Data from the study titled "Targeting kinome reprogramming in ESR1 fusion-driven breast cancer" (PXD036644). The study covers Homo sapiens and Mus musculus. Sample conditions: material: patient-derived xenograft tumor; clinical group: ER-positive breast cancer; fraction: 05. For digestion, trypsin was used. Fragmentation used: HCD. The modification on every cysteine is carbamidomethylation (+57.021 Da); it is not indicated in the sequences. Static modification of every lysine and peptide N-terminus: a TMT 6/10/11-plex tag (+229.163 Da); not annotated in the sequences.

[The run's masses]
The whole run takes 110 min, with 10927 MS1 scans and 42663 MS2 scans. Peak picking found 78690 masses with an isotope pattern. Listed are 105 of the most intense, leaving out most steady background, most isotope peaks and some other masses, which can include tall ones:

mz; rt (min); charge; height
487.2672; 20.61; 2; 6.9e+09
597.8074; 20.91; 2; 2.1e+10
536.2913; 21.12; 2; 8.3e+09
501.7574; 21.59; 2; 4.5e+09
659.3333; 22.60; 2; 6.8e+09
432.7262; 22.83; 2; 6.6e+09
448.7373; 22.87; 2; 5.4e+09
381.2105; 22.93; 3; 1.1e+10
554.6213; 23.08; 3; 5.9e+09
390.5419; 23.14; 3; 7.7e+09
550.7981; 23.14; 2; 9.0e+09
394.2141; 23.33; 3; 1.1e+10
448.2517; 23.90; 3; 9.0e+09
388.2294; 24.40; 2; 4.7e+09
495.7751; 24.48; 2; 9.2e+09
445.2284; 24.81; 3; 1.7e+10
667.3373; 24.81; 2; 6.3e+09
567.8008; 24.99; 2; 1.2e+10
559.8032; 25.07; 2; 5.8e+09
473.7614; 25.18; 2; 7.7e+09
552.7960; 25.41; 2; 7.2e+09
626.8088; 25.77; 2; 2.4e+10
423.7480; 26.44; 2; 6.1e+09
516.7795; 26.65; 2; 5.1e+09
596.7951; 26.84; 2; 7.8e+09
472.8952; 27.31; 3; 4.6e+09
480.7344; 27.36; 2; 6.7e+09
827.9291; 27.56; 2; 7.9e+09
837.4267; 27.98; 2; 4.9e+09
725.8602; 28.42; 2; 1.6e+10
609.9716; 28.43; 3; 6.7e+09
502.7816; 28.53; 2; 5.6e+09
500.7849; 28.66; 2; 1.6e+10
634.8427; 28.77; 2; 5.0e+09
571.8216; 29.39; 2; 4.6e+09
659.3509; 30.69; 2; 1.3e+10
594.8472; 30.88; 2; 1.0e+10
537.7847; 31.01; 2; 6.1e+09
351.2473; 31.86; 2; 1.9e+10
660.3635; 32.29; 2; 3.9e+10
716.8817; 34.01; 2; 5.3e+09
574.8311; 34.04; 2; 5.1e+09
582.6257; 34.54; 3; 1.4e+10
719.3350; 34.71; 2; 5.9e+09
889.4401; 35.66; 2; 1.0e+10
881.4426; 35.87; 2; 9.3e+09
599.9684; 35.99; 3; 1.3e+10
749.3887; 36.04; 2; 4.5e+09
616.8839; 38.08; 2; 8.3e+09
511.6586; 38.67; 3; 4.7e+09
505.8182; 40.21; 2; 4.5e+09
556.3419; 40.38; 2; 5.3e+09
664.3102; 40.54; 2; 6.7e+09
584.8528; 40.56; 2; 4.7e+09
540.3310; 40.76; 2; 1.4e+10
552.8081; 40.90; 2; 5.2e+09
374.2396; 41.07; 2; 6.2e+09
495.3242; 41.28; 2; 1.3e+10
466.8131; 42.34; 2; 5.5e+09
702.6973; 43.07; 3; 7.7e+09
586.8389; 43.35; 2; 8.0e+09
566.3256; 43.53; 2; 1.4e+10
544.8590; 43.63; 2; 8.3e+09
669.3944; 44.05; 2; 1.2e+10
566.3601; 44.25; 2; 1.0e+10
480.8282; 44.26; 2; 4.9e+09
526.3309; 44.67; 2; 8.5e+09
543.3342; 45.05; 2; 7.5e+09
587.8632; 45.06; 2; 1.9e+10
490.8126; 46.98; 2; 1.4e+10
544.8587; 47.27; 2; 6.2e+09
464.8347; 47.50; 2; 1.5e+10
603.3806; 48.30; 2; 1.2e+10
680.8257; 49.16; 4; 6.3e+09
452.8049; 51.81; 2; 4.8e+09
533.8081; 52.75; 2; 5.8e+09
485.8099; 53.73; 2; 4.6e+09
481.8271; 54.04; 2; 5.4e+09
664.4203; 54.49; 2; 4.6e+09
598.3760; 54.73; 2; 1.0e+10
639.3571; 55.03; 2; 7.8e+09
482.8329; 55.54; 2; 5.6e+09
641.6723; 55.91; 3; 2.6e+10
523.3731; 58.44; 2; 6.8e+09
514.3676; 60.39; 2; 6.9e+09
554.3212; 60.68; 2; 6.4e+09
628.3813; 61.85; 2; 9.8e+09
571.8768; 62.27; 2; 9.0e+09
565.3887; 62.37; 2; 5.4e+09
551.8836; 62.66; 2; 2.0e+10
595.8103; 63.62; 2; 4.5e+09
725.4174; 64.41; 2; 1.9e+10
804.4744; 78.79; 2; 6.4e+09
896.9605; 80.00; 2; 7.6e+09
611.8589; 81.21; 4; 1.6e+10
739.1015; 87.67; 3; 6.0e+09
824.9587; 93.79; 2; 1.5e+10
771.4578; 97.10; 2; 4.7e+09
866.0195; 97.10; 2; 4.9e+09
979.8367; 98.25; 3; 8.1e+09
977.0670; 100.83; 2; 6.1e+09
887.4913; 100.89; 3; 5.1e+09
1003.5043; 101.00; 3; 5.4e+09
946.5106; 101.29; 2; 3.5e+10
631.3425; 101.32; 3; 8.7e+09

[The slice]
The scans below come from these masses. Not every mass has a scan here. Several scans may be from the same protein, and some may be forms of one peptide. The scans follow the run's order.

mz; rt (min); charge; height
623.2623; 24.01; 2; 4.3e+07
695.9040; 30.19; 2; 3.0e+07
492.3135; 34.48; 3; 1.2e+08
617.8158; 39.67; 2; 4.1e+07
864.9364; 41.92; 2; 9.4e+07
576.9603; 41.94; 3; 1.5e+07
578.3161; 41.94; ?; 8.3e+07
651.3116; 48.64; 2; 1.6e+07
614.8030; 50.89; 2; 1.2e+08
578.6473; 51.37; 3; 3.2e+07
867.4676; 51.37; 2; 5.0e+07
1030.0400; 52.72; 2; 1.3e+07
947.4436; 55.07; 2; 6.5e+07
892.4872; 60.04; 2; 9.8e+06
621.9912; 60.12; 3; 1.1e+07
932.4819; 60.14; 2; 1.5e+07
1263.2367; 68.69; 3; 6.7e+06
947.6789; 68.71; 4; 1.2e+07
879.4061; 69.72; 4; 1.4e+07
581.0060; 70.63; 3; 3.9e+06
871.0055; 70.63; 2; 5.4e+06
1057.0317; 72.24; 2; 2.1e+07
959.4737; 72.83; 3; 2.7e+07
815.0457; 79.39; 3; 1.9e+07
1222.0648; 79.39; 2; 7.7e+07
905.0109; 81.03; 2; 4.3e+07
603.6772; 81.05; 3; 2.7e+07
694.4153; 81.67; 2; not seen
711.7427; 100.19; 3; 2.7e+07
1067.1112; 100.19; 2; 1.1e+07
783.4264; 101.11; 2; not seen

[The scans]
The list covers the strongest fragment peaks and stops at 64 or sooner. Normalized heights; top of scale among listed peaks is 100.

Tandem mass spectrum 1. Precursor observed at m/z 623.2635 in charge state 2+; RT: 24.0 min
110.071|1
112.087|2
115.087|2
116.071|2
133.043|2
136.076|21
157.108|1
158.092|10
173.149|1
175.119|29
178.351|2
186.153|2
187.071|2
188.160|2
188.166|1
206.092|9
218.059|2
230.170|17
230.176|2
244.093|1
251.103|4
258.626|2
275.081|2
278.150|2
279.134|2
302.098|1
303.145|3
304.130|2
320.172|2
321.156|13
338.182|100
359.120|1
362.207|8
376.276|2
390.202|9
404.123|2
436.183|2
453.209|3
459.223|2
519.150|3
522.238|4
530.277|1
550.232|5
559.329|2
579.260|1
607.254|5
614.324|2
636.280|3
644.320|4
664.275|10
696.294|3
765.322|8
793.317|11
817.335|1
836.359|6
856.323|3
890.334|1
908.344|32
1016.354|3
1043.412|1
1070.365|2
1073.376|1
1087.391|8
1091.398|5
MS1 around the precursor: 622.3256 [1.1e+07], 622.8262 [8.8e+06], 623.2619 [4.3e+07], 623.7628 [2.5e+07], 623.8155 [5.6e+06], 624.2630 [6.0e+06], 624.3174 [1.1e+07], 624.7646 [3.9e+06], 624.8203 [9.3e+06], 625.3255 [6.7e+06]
Assignments: y1 +R = 175.119; y2 +Y = 338.182; y3 +D = 453.209; y6 +GGE = 696.294; y7 +C = 856.323; b1 +C = 390.202; b2 +C = 550.232; b3 +G = 607.254; b4 +G = 664.275; b5 +E = 793.317; b6 +D = 908.344; y1-H2O = 157.108; y1-NH3 = 158.092; y2-H2O = 320.172; y2-NH3 = 321.156; y3-NH3 = 436.183; b6-H2O = 890.334; a1 = 362.207; a2 = 522.238; a3 = 579.260; a4 = 636.280; a5 = 765.322; internal GE = 187.071; internal CG = 218.059; internal GGE = 244.093; internal CGG = 275.081; internal GED = 302.098; internal GGED = 359.120; internal CGGE = 404.123; R-NH3 immonium = 112.087; C(cam) immonium = 133.043; Y immonium = 136.076; intact tag = 230.170
Best match: CCGGEDYR
Estimated confidence: very strong
Also possible: n/a
Source protein: Tetraspanin-15 (TSPAN15, O95858)

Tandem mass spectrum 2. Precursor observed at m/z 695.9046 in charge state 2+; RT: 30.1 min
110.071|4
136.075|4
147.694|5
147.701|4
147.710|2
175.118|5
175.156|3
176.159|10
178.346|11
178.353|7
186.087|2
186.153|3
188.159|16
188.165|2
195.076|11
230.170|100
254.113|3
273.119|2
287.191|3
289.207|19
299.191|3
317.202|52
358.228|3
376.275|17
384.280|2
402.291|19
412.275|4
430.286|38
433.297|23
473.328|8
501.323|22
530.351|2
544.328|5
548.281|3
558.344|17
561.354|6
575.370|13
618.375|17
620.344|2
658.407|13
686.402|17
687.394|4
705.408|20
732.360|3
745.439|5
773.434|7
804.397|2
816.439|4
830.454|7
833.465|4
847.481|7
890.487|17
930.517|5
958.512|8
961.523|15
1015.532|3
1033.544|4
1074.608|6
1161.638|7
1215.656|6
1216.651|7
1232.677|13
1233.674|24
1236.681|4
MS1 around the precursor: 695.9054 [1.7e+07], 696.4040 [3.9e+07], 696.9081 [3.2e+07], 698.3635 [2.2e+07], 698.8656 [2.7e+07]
Assignments: y1 +K = 376.275; y2 +G = 433.297; y3 +Q = 561.354; y4 +G = 618.375; y5 +S = 705.408; y6 +Q = 833.465; y7 +G = 890.487; y8 +A = 961.523; y9 +L = 1074.608; b1 +S = 317.202; b2 +L = 430.286; b3 +A = 501.323; b4 +G = 558.344; b5 +Q = 686.402; b6 +S = 773.434; b7 +G = 830.454; b8 +Q = 958.512; b9 +G = 1015.532; y3-NH3 = 544.328; y6-NH3 = 816.439; b2-H2O = 412.275; a1 = 289.207; a2 = 402.291; a3 = 473.328; a4 = 530.351; a5 = 658.407; a6 = 745.439; a8 = 930.517; precursor-NH3++ = 687.394; internal GQ = 186.087; internal GQS = 273.119; intact tag = 230.170
Best match: SLAGQSGQGK
Estimated confidence: very strong
Also possible: n/a
Source protein: Anion exchange protein 2 (SLC4A2, P04920)

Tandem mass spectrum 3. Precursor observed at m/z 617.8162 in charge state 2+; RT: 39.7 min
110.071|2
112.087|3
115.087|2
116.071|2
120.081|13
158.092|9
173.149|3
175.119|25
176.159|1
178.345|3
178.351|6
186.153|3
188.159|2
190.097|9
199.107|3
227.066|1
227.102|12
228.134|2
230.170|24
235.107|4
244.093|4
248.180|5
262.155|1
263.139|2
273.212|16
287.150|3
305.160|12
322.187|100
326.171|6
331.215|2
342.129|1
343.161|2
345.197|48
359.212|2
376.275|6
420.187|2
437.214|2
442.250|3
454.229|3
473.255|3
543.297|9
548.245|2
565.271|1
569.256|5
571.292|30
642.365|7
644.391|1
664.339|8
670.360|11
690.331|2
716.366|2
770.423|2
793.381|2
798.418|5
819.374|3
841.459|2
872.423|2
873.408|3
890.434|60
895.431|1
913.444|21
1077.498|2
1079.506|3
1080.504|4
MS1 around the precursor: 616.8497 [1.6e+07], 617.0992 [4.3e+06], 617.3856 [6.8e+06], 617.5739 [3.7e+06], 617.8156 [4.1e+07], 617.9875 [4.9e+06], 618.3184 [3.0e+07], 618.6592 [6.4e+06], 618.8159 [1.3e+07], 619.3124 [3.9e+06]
Assignments: y1 +R = 175.119; y2 +F = 322.187; y3 +D = 437.214; y4 +Q = 565.271; y5 +V = 664.339; y6 +E = 793.381; y7 +P = 890.434; b1 +D = 345.197; b2 +P = 442.250; b3 +E = 571.292; b4 +V = 670.360; b5 +Q = 798.418; b6 +D = 913.444; y1-NH3 = 158.092; y2-NH3 = 305.160; y3-NH3 = 420.187; y4-NH3 = 548.245; y7-H2O = 872.423; y7-NH3 = 873.408; b6-H2O = 895.431; a3 = 543.297; a4 = 642.365; a5 = 770.423; internal PE-CO = 199.107; internal PE = 227.102; internal VQ = 228.134; internal QD = 244.093; internal PEV = 326.171; internal VQD = 343.161; internal PEVQ = 454.229; internal PEVQD = 569.256; R-NH3 immonium = 112.087; F immonium = 120.081; intact tag = 230.170
Best match: DPEVQDFR
Estimated confidence: very strong
Also possible: n/a
Source protein: Phosphatidylinositol 4,5-bisphosphate 3-kinase catalytic subunit alpha isoform (PIK3CA, P42336)

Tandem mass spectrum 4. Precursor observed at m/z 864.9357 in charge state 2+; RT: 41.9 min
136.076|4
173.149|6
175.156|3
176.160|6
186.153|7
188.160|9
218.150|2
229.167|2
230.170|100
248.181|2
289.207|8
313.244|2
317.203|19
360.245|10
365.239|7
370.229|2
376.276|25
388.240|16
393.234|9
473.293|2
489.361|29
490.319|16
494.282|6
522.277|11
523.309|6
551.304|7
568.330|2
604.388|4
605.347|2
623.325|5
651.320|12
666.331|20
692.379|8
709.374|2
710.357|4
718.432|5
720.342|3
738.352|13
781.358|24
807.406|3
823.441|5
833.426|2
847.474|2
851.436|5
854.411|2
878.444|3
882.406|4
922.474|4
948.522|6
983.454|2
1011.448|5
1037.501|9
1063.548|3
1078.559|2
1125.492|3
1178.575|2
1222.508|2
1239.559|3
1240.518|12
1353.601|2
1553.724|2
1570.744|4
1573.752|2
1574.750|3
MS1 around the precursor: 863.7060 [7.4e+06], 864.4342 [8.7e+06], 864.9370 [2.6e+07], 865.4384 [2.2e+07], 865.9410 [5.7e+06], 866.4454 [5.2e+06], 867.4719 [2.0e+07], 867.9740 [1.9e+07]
Assignments: y1 +K = 376.276; y2 +L = 489.361; y3 +D = 604.388; y4 +N = 718.432; y5 +E = 847.474; y6 +T = 948.522; y7 +D = 1063.548; y8 +D = 1178.575; b1 +S = 317.203; b2 +A = 388.240; b3 +Y = 551.304; b4 +D = 666.331; b5 +D = 781.358; b6 +T = 882.406; b7 +E = 1011.448; b8 +N = 1125.492; b9 +D = 1240.518; b10 +L = 1353.601; b2-H2O = 370.229; b9-H2O = 1222.508; a1 = 289.207; a2 = 360.245; a3 = 523.309; a6 = 854.411; a7 = 983.454; Y immonium = 136.076; intact tag = 230.170
Best match: SAYDDTENDLK
Estimated confidence: very strong
Also possible: n/a
Source protein: Transport and Golgi organization protein 1 homolog (MIA3, Q5JRA6)

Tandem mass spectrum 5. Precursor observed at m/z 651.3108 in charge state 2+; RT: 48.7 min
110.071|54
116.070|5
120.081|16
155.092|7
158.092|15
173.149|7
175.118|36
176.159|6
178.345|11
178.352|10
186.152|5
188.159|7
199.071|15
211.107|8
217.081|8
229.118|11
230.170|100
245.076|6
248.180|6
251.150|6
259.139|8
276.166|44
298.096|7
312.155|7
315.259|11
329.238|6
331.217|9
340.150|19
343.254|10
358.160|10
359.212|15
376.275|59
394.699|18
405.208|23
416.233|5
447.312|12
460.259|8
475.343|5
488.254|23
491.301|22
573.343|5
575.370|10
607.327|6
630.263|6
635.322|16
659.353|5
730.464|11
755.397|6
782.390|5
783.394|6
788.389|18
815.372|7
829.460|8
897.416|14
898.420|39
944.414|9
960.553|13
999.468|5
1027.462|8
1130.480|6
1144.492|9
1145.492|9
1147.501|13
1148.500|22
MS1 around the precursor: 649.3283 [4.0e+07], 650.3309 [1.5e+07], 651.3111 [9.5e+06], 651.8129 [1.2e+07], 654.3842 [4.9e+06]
Assignments: y1 +R = 175.118; y2 +T = 276.166; y3 +E = 405.208; b1 +E = 359.212; b2 +E = 488.254; b3 +F = 635.322; b4 +F = 782.390; b5 +D = 897.416; y1-NH3 = 158.092; y2-NH3 = 259.139; a1 = 331.217; a2 = 460.259; a3 = 607.327; F immonium = 120.081; intact tag = 230.170
Best match: EEFFDETR
Estimated confidence: very strong
Also possible: n/a
Source protein: Phosphatidylinositol 4,5-bisphosphate 3-kinase catalytic subunit alpha isoform (PIK3CA, P42336)

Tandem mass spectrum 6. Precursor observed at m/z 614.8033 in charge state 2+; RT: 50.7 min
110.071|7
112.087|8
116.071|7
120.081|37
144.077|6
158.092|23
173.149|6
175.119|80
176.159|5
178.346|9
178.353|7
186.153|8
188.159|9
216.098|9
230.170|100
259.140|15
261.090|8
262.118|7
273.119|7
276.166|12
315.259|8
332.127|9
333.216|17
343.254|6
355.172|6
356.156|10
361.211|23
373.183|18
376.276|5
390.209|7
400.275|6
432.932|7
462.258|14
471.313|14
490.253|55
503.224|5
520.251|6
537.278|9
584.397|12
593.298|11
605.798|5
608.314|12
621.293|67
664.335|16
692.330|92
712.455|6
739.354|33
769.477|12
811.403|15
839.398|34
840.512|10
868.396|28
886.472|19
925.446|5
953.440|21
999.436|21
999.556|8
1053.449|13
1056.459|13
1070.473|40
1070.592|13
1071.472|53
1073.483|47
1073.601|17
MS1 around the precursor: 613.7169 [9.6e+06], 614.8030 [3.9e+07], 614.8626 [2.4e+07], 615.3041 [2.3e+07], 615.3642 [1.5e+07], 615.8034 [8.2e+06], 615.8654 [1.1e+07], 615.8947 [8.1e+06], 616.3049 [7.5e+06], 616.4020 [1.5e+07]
Assignments: y1 +R = 175.119; y2 +T = 276.166; y3 +N = 390.209; y4 +F = 537.278; y5 +A = 608.314; y6 +M = 739.354; y7 +E = 868.396; b1 +M = 361.211; b2 +E = 490.253; b3 +M = 621.293; b4 +A = 692.330; b5 +F = 839.398; b6 +N = 953.440; y1-NH3 = 158.092; y2-NH3 = 259.140; y3-NH3 = 373.183; y4-NH3 = 520.251; a1 = 333.216; a2 = 462.258; a3 = 593.298; a4 = 664.335; a5 = 811.403; a6 = 925.446; precursor-H2O++ = 605.798; internal NT = 216.098; internal EM = 261.090; internal FN = 262.118; internal EMA = 332.127; R-NH3 immonium = 112.087; F immonium = 120.081; intact tag = 230.170
Best match: MEMAFNTR
Estimated confidence: very strong
Also possible: n/a
Source protein: Neurolysin, mitochondrial (NLN, Q9BYT8)
Apparently also in the isolation window: IGALQGAVDR (2+, m/z 614.86): b2 = 400.275; b3 = 471.313; b4 = 584.397; b5 = 712.455; b6 = 769.477; b7 = 840.512; y9 = 886.472

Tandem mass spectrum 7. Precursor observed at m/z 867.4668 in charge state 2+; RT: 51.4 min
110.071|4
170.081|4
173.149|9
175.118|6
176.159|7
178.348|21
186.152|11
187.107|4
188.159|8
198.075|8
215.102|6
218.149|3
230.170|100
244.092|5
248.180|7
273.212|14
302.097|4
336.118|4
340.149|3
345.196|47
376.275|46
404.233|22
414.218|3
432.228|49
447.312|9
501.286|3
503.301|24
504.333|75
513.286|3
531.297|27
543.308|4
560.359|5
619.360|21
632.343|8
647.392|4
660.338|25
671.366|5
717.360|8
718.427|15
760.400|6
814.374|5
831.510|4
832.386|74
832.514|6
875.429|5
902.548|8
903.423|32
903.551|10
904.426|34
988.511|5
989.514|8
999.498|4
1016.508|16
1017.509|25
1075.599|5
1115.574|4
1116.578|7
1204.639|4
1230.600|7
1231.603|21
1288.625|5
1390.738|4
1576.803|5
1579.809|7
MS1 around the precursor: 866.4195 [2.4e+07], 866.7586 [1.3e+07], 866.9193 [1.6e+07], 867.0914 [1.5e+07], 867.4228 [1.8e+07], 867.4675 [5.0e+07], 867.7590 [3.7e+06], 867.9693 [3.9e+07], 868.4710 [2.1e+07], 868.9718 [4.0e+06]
Assignments: y1 +K = 376.275; y2 +A = 447.312; y3 +G = 504.333; y4 +N[+0.9840] = 619.360; y5 +V = 718.427; y6 +L = 831.510; y7 +A = 902.548; b1 +D = 345.196; b2 +S = 432.228; b3 +V = 531.297; b4 +E = 660.338; b5 +G = 717.360; b6 +D = 832.386; b7 +A = 903.423; b8 +L = 1016.508; b9 +V = 1115.574; b10 +N[+0.9840] = 1230.600; b2-H2O = 414.218; b3-H2O = 513.286; b6-H2O = 814.374; a2 = 404.233; a3 = 503.301; a4 = 632.343; a7 = 875.429; a8 = 988.511; internal SV = 187.107; internal VN[+0.9840] = 215.102; internal GDA = 244.092; internal EGD = 302.097; intact tag = 230.170; b7 13C = 904.426
Best match: DSVEGDALVN[+0.9840]GAK
Estimated confidence: very strong
Also possible: n/a
Source protein: Transport and Golgi organization protein 1 homolog (MIA3, Q5JRA6)

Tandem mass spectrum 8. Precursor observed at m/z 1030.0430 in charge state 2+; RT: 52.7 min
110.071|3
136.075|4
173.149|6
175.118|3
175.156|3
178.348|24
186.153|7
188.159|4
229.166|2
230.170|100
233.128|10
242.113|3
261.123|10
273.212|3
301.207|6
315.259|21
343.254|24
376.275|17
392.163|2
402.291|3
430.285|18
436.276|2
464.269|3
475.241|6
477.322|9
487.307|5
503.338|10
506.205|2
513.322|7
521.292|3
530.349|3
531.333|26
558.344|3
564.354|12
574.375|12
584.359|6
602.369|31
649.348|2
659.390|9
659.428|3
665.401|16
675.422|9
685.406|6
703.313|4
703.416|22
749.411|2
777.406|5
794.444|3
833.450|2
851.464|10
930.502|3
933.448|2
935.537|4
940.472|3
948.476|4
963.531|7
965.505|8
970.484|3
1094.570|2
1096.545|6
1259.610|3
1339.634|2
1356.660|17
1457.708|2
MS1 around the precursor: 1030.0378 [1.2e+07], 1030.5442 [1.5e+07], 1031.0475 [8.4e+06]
Assignments: y1 +K = 376.275; y2 +T = 477.322; y3 +S = 564.354; y4 +T = 665.401; y5 +E = 794.444; y6 +G = 851.464; y7 +N = 965.505; y8 +M = 1096.545; y9 +Y = 1259.610; y10 +P = 1356.660; y11 +T = 1457.708; b1 +I = 343.254; b2 +S = 430.285; b3 +T = 531.333; b4 +A = 602.369; b5 +T = 703.416; b7 +PY = 963.531; b8 +M = 1094.570; y6-H2O = 833.450; y7-NH3 = 948.476; y10-NH3 = 1339.634; b3-H2O = 513.322; b4-H2O = 584.359; b5-H2O = 685.406; a1 = 315.259; a2 = 402.291; a3 = 503.338; a4 = 574.375; a5 = 675.422; a7 = 935.537; internal PY-CO = 233.128; internal PY = 261.123; internal PYM = 392.163; internal PYMN = 506.205; Y immonium = 136.075; intact tag = 230.170
Best match: ISTATPYMNGETSTK
Estimated confidence: very strong
Also possible: n/a
Source protein: Phosphatidylinositol 4,5-bisphosphate 3-kinase catalytic subunit alpha isoform (PIK3CA, P42336)

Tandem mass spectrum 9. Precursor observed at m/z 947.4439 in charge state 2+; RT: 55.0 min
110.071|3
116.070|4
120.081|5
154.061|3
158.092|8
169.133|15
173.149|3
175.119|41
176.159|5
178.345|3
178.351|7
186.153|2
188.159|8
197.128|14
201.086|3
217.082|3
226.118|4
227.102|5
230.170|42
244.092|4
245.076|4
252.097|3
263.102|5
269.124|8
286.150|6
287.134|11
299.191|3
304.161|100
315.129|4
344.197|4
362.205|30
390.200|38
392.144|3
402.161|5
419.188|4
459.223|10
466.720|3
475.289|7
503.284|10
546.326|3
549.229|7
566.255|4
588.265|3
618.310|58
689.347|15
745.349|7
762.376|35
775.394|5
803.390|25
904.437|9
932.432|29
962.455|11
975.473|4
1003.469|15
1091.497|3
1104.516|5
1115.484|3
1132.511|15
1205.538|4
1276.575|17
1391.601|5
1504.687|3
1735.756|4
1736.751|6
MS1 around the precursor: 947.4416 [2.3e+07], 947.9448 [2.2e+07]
Assignments: y1 +R = 175.119; y2 +E = 304.161; y3 +D = 419.188; y4 +F = 566.255; y6 +PV = 762.376; y8 +AE = 962.455; y9 +E = 1091.497; y10 +N = 1205.538; y11 +A = 1276.575; y12 +D = 1391.601; y13 +L = 1504.687; b1 +C = 390.200; b2 +L = 503.284; b3 +D = 618.310; b4 +A = 689.347; b5 +N = 803.390; b6 +E = 932.432; b7 +A = 1003.469; b8 +E = 1132.511; y1-NH3 = 158.092; y2-H2O = 286.150; y2-NH3 = 287.134; y3-NH3 = 402.161; y4-NH3 = 549.229; y6-NH3 = 745.349; b8-NH3 = 1115.484; a1 = 362.205; a2 = 475.289; a5 = 775.394; a6 = 904.437; a7 = 975.473; a8 = 1104.516; internal PV-CO = 169.133; internal PV = 197.128; internal EA = 201.086; internal DE-CO = 217.082; internal EP = 227.102; internal NE = 244.092; internal DE = 245.076; internal FD = 263.102; internal ANE = 315.129; internal PVF = 344.197; internal FDE = 392.144; internal PVFD = 459.223; internal PVFDE = 588.265; F immonium = 120.081; intact tag = 230.170
Best match: CLDANEAEPVFDER
Estimated confidence: very strong
Also possible: n/a
Source protein: Anion exchange protein 2 (SLC4A2, P04920)

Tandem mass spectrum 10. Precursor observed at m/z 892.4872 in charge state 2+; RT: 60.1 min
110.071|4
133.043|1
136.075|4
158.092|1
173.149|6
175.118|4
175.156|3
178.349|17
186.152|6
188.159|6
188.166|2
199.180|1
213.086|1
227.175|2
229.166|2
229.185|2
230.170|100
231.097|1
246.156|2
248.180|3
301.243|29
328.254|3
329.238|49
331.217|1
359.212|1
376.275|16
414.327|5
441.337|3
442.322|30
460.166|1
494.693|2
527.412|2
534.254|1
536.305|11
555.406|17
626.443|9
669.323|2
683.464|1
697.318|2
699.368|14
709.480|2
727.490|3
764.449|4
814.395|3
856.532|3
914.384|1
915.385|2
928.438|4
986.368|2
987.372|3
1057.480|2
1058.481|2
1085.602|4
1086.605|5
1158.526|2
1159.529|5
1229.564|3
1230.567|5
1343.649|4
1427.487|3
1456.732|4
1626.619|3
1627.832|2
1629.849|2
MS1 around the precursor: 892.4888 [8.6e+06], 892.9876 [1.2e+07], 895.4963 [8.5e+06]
Assignments: y1 +K = 376.275; y2 +C = 536.305; y3 +Y = 699.368; y4 +D = 814.395; y5 +N = 928.438; y6 +E = 1057.480; y7 +T = 1158.526; y8 +A = 1229.564; b1 +V = 329.238; b2 +I = 442.322; b3 +L = 555.406; b4 +A = 626.443; b5 +T = 727.490; b6 +E = 856.532; b8 +ND = 1085.602; b5-H2O = 709.480; a1 = 301.243; a2 = 414.327; a3 = 527.412; internal IL-CO = 199.180; internal TE-H2O = 213.086; internal IL = 227.175; internal TE = 231.097; internal TEND = 460.166; C(cam) immonium = 133.043; Y immonium = 136.075; intact tag = 230.170; y6 13C = 1058.481; b8 13C = 1086.605
Best match: VILATENDYCK
Estimated confidence: very strong
Also possible: n/a
Source protein: Zinc finger matrin-type protein 3 (ZMAT3, Q9HA38)

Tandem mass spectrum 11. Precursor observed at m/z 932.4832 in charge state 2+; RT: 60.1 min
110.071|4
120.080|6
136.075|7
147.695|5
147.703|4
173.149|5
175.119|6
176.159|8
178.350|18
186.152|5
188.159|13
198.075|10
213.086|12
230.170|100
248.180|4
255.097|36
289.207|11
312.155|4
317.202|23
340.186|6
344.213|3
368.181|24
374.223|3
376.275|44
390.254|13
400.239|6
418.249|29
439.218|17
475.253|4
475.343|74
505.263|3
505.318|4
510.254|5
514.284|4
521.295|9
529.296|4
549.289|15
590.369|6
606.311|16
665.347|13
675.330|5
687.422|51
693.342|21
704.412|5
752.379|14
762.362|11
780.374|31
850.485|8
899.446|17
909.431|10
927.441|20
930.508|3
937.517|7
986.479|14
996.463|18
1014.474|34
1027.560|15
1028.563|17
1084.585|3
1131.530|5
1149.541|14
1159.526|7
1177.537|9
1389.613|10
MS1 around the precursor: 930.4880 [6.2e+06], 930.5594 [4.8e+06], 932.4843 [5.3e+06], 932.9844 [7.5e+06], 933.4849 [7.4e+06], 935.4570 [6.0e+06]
Assignments: y1 +K = 376.275; y2 +V = 475.343; y3 +D = 590.369; y4 +P = 687.422; y5 +Y = 850.485; y6 +S = 937.517; y7 +F = 1084.585; b1 +S = 317.202; b2 +T = 418.249; b3 +M = 549.289; b4 +G = 606.311; b5 +S = 693.342; b6 +S = 780.374; b7 +F = 927.441; b8 +S = 1014.474; b9 +Y = 1177.537; b11 +PD = 1389.613; b2-H2O = 400.239; b5-H2O = 675.330; b6-H2O = 762.362; b7-H2O = 909.431; b8-H2O = 996.463; b9-H2O = 1159.526; a1 = 289.207; a2 = 390.254; a3 = 521.295; a5 = 665.347; a6 = 752.379; a7 = 899.446; a8 = 986.479; a9 = 1149.541; internal PD = 213.086; internal PDV = 312.155; F immonium = 120.080; Y immonium = 136.075; intact tag = 230.170
Best match: STMGSSFSYPDVK
Estimated confidence: very strong
Also possible: n/a
Source protein: Keratinocyte differentiation factor 1 (KDF1, Q8NAX2) (or a close relative)

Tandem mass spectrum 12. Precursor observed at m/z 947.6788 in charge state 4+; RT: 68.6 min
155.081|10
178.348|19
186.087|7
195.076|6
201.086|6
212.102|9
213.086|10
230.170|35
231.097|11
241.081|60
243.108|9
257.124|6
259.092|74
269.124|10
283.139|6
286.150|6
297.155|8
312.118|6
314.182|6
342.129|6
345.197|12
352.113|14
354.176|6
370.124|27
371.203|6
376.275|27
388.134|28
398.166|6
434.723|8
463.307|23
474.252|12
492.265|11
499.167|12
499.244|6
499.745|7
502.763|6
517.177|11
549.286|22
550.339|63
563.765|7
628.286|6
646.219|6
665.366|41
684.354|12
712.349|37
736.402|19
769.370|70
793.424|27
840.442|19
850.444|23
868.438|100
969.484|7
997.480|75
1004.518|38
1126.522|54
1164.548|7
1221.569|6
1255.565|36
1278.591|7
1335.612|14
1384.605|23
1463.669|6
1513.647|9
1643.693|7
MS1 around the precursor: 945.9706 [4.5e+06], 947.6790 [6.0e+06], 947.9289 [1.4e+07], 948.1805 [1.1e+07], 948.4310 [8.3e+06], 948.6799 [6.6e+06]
Assignments: y1 +K = 376.275; y2 +S = 463.307; y3 +S = 550.339; y4 +D = 665.366; y5 +A = 736.402; y6 +G = 793.424; y7 +G = 850.444; y8++ +P = 474.252; y9 +G = 1004.518; y9++ = 502.763; y10 +C = 1164.548; y11 +G = 1221.569; y12 +G = 1278.591; y13 +G = 1335.612; y15 +GA = 1463.669; b1 +D = 345.197; b2 +F = 492.265; b3 +G = 549.286; b4 +Y = 712.349; b5 +G = 769.370; b6 +V = 868.438; b7 +E = 997.480; b8 +E = 1126.522; b9 +E = 1255.565; b10 +E = 1384.605; b11 +E = 1513.647; a4 = 684.354; a6 = 840.442; a7 = 969.484; internal GP = 155.081; internal AGG = 186.087; internal EA = 201.086; internal GPG = 212.102; internal EE-CO = 231.097; internal EE-H2O = 241.081; internal AGGG = 243.108; internal AAGG = 257.124; internal EE = 259.092; internal GPGG = 269.124; internal PGGA = 283.139; internal EEE-H2O = 370.124; internal EEE = 388.134; internal PGGAD = 398.166; internal EEEE = 517.177; intact tag = 230.170
Best match: DFGYGVEEEEEEAAAAGGGVGAGAGGGCGPGGADSSK
Estimated confidence: very strong
Also possible: n/a
Source protein: Ras-related GTP-binding protein C (RRAGC, Q9HB90)

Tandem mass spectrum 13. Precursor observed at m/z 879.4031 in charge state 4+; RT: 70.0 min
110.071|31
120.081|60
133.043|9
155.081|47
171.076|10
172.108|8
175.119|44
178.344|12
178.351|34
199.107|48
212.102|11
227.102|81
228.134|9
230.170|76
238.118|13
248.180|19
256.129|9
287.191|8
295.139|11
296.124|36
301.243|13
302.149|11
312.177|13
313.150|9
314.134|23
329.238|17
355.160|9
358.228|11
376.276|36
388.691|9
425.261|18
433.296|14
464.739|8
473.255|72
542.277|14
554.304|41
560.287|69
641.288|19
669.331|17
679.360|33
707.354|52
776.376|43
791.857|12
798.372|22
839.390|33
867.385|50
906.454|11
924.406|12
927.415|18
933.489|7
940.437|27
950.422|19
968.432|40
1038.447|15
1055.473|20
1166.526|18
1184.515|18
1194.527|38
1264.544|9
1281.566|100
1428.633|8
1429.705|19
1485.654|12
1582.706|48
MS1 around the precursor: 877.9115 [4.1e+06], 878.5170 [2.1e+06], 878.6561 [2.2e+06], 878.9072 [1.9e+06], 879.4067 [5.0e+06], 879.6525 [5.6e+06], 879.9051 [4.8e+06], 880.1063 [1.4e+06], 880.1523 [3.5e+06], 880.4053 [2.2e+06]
Assignments: y1 +R = 175.119; y2 +H = 312.177; y3 +L = 425.261; y4 +E = 554.304; y5 +D = 669.331; y6 +E = 798.372; y7 +E = 927.415; y8 +Q = 1055.473; y9 +E = 1184.515; y10 +P = 1281.566; y10++ = 641.288; y11 +F = 1428.633; y12 +G = 1485.654; y13 +P = 1582.706; y13++ = 791.857; b1 +G = 287.191; b2 +A = 358.228; b3 +D = 473.255; b4 +S = 560.287; b5 +F = 707.354; b6 +C = 867.385; b7 +T = 968.432; b9 +PE = 1194.527; y8-NH3 = 1038.447; y10-NH3 = 1264.544; b4-H2O = 542.277; b7-H2O = 950.422; a5 = 679.360; a6 = 839.390; a7 = 940.437; a9 = 1166.526; internal GP = 155.081; internal TP = 199.107; internal GPG = 212.102; internal PE = 227.102; internal PGT-H2O = 238.118; internal PGT = 256.129; internal PES-H2O = 296.124; internal PGF = 302.149; internal GPGT = 313.150; internal PES = 314.134; internal PEQ = 355.160; H immonium = 110.071; F immonium = 120.081; C(cam) immonium = 133.043; intact tag = 230.170
Best match: GADSFCTPEPESLGPGTPGFPEQEEDELHR
Estimated confidence: very strong
Also possible: n/a
Source protein: Anion exchange protein 2 (SLC4A2, P04920)

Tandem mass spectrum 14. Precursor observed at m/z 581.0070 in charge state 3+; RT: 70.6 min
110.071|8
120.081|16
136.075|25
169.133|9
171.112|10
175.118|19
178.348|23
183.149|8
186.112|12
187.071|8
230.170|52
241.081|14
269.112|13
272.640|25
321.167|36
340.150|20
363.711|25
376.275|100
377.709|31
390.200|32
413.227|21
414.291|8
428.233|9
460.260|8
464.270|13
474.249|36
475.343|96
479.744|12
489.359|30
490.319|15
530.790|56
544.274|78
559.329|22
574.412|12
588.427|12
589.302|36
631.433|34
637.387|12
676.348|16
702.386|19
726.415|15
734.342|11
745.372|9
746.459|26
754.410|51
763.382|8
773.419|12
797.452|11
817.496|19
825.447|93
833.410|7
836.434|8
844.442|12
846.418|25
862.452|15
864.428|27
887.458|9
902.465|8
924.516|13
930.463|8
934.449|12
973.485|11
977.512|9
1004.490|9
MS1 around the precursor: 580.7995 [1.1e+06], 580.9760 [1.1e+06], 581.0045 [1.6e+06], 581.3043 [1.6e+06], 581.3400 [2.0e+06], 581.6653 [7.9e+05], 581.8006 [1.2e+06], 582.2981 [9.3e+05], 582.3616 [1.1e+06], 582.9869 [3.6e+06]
Assignments: y1 +K = 376.275; y2 +V = 475.343; y3 +V = 574.412; y4 +G = 631.433; y5 +N[+0.9840] = 746.459; y6 +A = 817.496; b1 +C = 390.200; b3 +PG = 544.274; b5 +PL = 754.410; b6 +A = 825.447; b7 +V = 924.516; a5 = 726.415; a6 = 797.452; intact tag = 230.170
Best match: CPGPLAVAN[+0.9840]GVVK
Estimated confidence: very strong
Also possible: n/a
Source protein: SEC23-interacting protein (SEC23IP, Q9Y6Y8)

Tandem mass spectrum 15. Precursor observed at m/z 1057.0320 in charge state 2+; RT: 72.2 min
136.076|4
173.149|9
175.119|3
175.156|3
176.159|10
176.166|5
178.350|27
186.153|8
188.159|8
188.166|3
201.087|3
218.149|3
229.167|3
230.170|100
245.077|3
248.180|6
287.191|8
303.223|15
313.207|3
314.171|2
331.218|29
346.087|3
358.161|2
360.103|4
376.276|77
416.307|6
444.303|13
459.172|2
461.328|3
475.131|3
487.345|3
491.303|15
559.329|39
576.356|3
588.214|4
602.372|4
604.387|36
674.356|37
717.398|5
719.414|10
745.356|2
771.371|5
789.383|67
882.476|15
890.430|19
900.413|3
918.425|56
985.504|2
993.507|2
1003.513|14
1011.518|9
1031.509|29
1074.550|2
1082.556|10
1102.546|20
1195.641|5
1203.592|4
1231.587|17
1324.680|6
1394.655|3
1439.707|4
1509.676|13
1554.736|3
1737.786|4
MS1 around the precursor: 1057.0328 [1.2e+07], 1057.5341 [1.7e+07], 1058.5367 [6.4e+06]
Assignments: y1 +K = 376.276; y2 +D = 491.303; y3 +L = 604.387; y4 +D = 719.414; y5 +Y = 882.476; y6 +E = 1011.518; y7 +A = 1082.556; y8 +L = 1195.641; y9 +E = 1324.680; y10 +D = 1439.707; y11 +D = 1554.736; b1 +T = 331.218; b2 +L = 444.303; b3 +D = 559.329; b4 +D = 674.356; b5 +D = 789.383; b6 +E = 918.425; b7 +L = 1031.509; b8 +A = 1102.546; b9 +E = 1231.587; b10 +Y = 1394.655; b11 +D = 1509.676; b13 +LD = 1737.786; y6-H2O = 993.507; b5-H2O = 771.371; b6-H2O = 900.413; a1 = 303.223; a2 = 416.307; a6 = 890.430; a7 = 1003.513; a8 = 1074.550; a9 = 1203.592; internal AE = 201.087; internal DE = 245.077; internal ELA = 314.171; internal DDD = 346.087; internal DEL = 358.161; internal DDE = 360.103; internal LDDD = 459.172; internal DDDE = 475.131; Y immonium = 136.076; intact tag = 230.170
Best match: TLDDDELAEYDLDK
Estimated confidence: very strong
Also possible: n/a
Source protein: Periodic tryptophan protein 1 homolog (PWP1, Q13610)

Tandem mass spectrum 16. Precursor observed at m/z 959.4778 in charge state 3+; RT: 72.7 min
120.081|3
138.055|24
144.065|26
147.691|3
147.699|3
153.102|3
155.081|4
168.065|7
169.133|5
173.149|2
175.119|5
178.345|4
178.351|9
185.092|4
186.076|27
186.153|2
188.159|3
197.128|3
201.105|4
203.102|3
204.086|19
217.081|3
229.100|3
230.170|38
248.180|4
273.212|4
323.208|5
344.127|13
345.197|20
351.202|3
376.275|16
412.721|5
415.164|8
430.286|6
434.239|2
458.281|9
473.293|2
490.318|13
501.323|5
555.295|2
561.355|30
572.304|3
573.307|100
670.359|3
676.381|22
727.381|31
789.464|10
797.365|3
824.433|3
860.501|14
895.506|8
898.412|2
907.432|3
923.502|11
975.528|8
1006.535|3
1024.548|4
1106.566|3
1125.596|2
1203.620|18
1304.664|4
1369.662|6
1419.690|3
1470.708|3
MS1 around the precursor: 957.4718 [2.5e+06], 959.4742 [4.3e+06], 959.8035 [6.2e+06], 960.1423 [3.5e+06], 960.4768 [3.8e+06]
Assignments: no ion series assigned
Best match: none found

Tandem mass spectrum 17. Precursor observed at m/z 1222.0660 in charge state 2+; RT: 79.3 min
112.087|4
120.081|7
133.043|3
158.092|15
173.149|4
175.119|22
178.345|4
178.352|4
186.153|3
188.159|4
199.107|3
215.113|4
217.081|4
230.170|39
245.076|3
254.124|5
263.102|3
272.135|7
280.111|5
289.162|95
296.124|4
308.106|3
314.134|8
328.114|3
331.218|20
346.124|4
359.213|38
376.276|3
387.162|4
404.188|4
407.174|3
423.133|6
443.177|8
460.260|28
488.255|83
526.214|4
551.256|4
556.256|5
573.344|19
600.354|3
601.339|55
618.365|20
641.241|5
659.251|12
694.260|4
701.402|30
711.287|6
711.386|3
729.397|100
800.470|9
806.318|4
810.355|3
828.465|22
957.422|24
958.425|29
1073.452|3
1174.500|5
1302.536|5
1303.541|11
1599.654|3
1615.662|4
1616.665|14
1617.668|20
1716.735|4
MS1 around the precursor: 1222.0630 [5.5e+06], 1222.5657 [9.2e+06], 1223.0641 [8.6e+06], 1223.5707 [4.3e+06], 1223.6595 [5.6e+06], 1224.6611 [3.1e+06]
Assignments: y1 +R = 175.119; y3 +GG = 289.162; y4 +D = 404.188; y5 +F = 551.256; y6 +C = 711.287; y7 +V = 810.355; y8 +F = 957.422; y11 +ETD = 1302.536; y14 +PTD = 1615.662; b1 +E = 359.213; b2 +E = 488.255; b3 +L = 601.339; b4 +Q = 729.397; b5 +V = 828.465; y1-NH3 = 158.092; y2-NH3 = 215.113; y3-NH3 = 272.135; y4-NH3 = 387.162; y6-NH3 = 694.260; b4-H2O = 711.386; a1 = 331.218; a2 = 460.260; a3 = 573.344; a4 = 701.402; a5 = 800.470; internal PT = 199.107; internal TD = 217.081; internal DE = 245.076; internal DF = 263.102; internal CF-CO = 280.111; internal PTD-H2O = 296.124; internal CF = 308.106; internal PTD = 314.134; internal TDE-H2O = 328.114; internal TDE = 346.124; internal FVC = 407.174; internal CFD = 423.133; internal PTDE = 443.177; internal PTDETD = 659.251; R-NH3 immonium = 112.087; F immonium = 120.081; C(cam) immonium = 133.043; intact tag = 230.170; y8 13C = 958.425
Best match: EELQVPTDETDFVCFDGGR
Estimated confidence: very strong
Also possible: n/a
Source protein: Transport and Golgi organization protein 1 homolog (MIA3, Q5JRA6)

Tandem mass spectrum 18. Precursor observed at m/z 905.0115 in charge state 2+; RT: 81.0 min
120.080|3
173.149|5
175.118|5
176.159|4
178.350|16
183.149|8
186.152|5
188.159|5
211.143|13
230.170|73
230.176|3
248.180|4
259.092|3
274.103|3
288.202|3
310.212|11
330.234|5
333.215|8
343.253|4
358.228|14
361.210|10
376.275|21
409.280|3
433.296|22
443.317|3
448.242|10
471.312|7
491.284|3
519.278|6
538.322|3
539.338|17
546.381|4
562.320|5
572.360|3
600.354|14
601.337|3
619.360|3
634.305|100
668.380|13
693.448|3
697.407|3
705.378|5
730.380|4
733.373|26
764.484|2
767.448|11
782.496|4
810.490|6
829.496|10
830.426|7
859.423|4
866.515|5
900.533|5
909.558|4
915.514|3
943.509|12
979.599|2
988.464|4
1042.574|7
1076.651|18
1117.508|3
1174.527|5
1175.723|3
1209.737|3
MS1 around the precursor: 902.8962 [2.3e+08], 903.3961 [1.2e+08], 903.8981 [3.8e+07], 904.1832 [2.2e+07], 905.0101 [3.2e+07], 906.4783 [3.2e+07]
Assignments: y1 +K = 376.275; y2 +Y = 539.338; y3 +E = 668.380; y4 +V = 767.448; y5 +V = 866.515; y6 +L = 979.599; y7 +P = 1076.651; y8 +V = 1175.723; b1 +M = 361.210; b2 +S = 448.242; b3 +A = 519.278; b4 +D = 634.305; b5 +V = 733.373; b6 +P = 830.426; b7 +L = 943.509; b8 +V = 1042.574; a1 = 333.215; a3 = 491.284; a5 = 705.378; a7 = 915.514; internal PL-CO = 183.149; internal PL = 211.143; internal SAD = 274.103; internal VPL = 310.212; internal VPLV = 409.280; internal PLVVE = 538.322; intact tag = 230.170
Best match: MSADVPLVVEYK
Estimated confidence: very strong
Also possible: n/a
Source protein: Proliferating cell nuclear antigen (Pcna, P17918, Mus musculus)

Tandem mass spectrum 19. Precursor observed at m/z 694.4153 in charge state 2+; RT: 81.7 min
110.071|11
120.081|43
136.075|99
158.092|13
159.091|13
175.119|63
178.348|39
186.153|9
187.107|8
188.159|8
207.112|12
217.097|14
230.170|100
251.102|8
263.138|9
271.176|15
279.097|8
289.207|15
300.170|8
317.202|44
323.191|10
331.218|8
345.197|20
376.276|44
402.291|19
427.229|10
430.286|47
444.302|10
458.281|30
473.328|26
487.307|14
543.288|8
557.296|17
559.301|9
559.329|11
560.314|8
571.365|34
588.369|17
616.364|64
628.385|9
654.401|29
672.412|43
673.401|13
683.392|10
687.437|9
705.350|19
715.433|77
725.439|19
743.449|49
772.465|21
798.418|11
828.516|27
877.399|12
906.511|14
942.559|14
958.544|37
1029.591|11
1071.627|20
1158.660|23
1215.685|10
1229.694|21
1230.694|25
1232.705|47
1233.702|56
Assignments: y1 +R = 175.119; y5 = 560.314; y6 +I = 673.401; y7 +V = 772.465; y8 +W = 958.544; y9 +L = 1071.627; b1 +S = 317.202; b2 +L = 430.286; b3 +W = 616.364; b4 +V = 715.433; b5 +I = 828.516; b6 +N = 942.559; b7 +S = 1029.591; y1-NH3 = 158.092; y2-NH3 = 271.176; y5-NH3 = 543.288; a1 = 289.207; a2 = 402.291; a3 = 588.369; a4 = 687.437; W immonium = 159.091; intact tag = 230.170
Best match: SLWVINSALR
Estimated confidence: very strong
Also possible: n/a
Source protein: Phosphatidylinositol 4,5-bisphosphate 3-kinase catalytic subunit alpha isoform (PIK3CA, P42336)

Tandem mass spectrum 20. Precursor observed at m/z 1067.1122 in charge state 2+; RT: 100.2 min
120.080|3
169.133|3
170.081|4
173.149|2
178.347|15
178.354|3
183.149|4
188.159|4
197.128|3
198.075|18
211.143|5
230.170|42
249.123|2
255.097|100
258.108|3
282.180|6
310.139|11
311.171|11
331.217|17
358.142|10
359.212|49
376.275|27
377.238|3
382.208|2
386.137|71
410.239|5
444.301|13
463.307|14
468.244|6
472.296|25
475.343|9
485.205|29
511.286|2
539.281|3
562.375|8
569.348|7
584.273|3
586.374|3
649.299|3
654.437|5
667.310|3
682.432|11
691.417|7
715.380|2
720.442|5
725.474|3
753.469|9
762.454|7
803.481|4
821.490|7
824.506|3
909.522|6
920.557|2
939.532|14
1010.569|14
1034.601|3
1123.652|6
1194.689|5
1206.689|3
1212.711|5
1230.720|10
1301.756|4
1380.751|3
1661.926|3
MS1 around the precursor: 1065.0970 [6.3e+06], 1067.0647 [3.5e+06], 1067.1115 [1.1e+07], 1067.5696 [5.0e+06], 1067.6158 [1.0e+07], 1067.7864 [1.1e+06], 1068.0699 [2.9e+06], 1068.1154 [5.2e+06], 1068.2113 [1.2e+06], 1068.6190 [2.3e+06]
Assignments: y1 +K = 376.275; y2 +S = 463.307; y3 +V = 562.375; y4 +E = 691.417; y5 +A = 762.454; y6 +F = 909.522; y9 +ALT = 1194.689; y11 +AD = 1380.751; y14 +PLA = 1661.926; b1 +E = 359.212; b2 +L = 472.296; b3 +P = 569.348; b4 +L = 682.432; b5 +A = 753.469; b6 +A = 824.506; b7 +D = 939.532; b8 +A = 1010.569; b9 +L = 1123.652; b10-H2O = 1206.689; a1 = 331.217; a2 = 444.301; a4 = 654.437; a5 = 725.474; internal AAD = 258.108; internal PLA = 282.180; internal PLAAD = 468.244; internal PLAADA = 539.281; F immonium = 120.080; intact tag = 230.170
Best match: ELPLAADALTFAEVSK
Estimated confidence: very strong
Also possible: n/a
Source protein: Plakophilin-3 (PKP3, Q9Y446)

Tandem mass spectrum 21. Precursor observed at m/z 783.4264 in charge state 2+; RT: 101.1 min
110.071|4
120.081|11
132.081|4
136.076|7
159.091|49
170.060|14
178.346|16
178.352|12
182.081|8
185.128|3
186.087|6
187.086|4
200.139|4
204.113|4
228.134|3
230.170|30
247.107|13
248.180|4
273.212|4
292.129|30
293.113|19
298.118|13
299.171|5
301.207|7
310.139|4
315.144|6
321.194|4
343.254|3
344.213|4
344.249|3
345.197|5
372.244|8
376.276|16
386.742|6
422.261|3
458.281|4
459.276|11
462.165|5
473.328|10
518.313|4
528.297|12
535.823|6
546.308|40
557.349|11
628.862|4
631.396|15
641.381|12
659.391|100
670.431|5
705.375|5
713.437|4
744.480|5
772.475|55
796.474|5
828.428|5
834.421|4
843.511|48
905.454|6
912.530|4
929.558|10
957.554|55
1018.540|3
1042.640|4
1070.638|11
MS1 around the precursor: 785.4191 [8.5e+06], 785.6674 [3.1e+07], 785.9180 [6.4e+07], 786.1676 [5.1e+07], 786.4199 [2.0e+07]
Assignments: y1 +Y = 182.081; y2 +Q = 310.139; b1 +A = 301.207; b2 +A = 372.244; b3 +S = 459.276; b4 +S = 546.308; b5 +L = 659.391; b6 +L = 772.475; b7 +A = 843.511; b8 +N = 957.554; b9 +L = 1070.638; y2-H2O = 292.129; y2-NH3 = 293.113; b4-H2O = 528.297; b5-H2O = 641.381; a1 = 273.212; a2 = 344.249; a4 = 518.313; a5 = 631.396; a6 = 744.480; a8 = 929.558; a9 = 1042.640; internal LA = 185.128; internal AN = 186.087; internal NL-CO = 200.139; internal NL = 228.134; internal LAN = 299.171; internal WQ = 315.144; Y immonium = 136.076; W immonium = 159.091; intact tag = 230.170
Best match: AASSLLANLWQY
Estimated confidence: very strong
Also possible: n/a
Source protein: Plakophilin-3 (PKP3, Q9Y446)

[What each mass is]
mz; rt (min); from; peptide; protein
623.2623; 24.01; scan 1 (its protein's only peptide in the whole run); CCGGEDYR; TSPAN15 (rests on one peptide)
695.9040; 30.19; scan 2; SLAGQSGQGK; SLC4A2
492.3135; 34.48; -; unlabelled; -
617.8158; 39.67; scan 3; DPEVQDFR; PIK3CA
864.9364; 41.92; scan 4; SAYDDTENDLK; MIA3
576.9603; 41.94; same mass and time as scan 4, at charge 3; SAYDDTENDLK; MIA3
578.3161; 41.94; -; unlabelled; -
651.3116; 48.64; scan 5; EEFFDETR; PIK3CA
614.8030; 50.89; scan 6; MEMAFNTR; NLN
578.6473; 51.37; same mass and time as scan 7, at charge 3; DSVEGDALVN[+0.9840]GAK; MIA3
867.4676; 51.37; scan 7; DSVEGDALVN[+0.9840]GAK; MIA3
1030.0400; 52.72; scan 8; ISTATPYMNGETSTK; PIK3CA
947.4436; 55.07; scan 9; CLDANEAEPVFDER; SLC4A2
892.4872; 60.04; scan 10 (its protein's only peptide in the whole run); VILATENDYCK; ZMAT3 (rests on one peptide)
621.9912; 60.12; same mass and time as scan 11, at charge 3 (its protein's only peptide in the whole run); STMGSSFSYPDVK; KDF1 (or a close relative) (rests on one peptide)
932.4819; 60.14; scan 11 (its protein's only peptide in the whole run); STMGSSFSYPDVK; KDF1 (or a close relative) (rests on one peptide)
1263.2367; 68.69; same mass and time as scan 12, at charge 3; DFGYGVEEEEEEAAAAGGGVGAGAGGGCGPGGADSSK; RRAGC
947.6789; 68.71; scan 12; DFGYGVEEEEEEAAAAGGGVGAGAGGGCGPGGADSSK; RRAGC
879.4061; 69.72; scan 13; GADSFCTPEPESLGPGTPGFPEQEEDELHR; SLC4A2
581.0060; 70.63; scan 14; CPGPLAVAN[+0.9840]GVVK; SEC23IP
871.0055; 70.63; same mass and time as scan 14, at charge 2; CPGPLAVAN[+0.9840]GVVK; SEC23IP
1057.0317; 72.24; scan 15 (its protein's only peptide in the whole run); TLDDDELAEYDLDK; PWP1 (rests on one peptide)
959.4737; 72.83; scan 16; unlabelled; -
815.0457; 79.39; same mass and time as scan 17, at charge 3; EELQVPTDETDFVCFDGGR; MIA3
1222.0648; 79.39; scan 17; EELQVPTDETDFVCFDGGR; MIA3
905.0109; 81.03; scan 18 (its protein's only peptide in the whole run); MSADVPLVVEYK; Pcna (rests on one peptide)
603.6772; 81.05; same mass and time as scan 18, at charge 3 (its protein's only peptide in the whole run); MSADVPLVVEYK; Pcna (rests on one peptide)
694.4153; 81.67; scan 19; SLWVINSALR; PIK3CA
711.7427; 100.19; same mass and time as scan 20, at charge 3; ELPLAADALTFAEVSK; PKP3
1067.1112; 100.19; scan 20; ELPLAADALTFAEVSK; PKP3
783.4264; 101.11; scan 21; AASSLLANLWQY; PKP3

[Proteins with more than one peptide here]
- Scans 2, 9 and 13: 3 peptides of Anion exchange protein 2 (SLC4A2, P04920). These scans cover residues 11-40, 884-893 and 1215-1228 of its 1241 residues.
- Scans 3, 5, 8 and 19: 4 peptides of Phosphatidylinositol 4,5-bisphosphate 3-kinase catalytic subunit alpha isoform (PIK3CA, P42336). These scans cover residues 80-87, 133-140 and 311-335 of its 1068 residues.
- Scans 4, 7 and 17: 3 peptides of Transport and Golgi organization protein 1 homolog (MIA3, Q5JRA6). These scans cover residues 111-129, 519-529 and 593-605 of its 1907 residues.
- Scans 20 and 21: 2 peptides of Plakophilin-3 (PKP3, Q9Y446). These scans cover residues 579-594 and 766-777 of its 797 residues.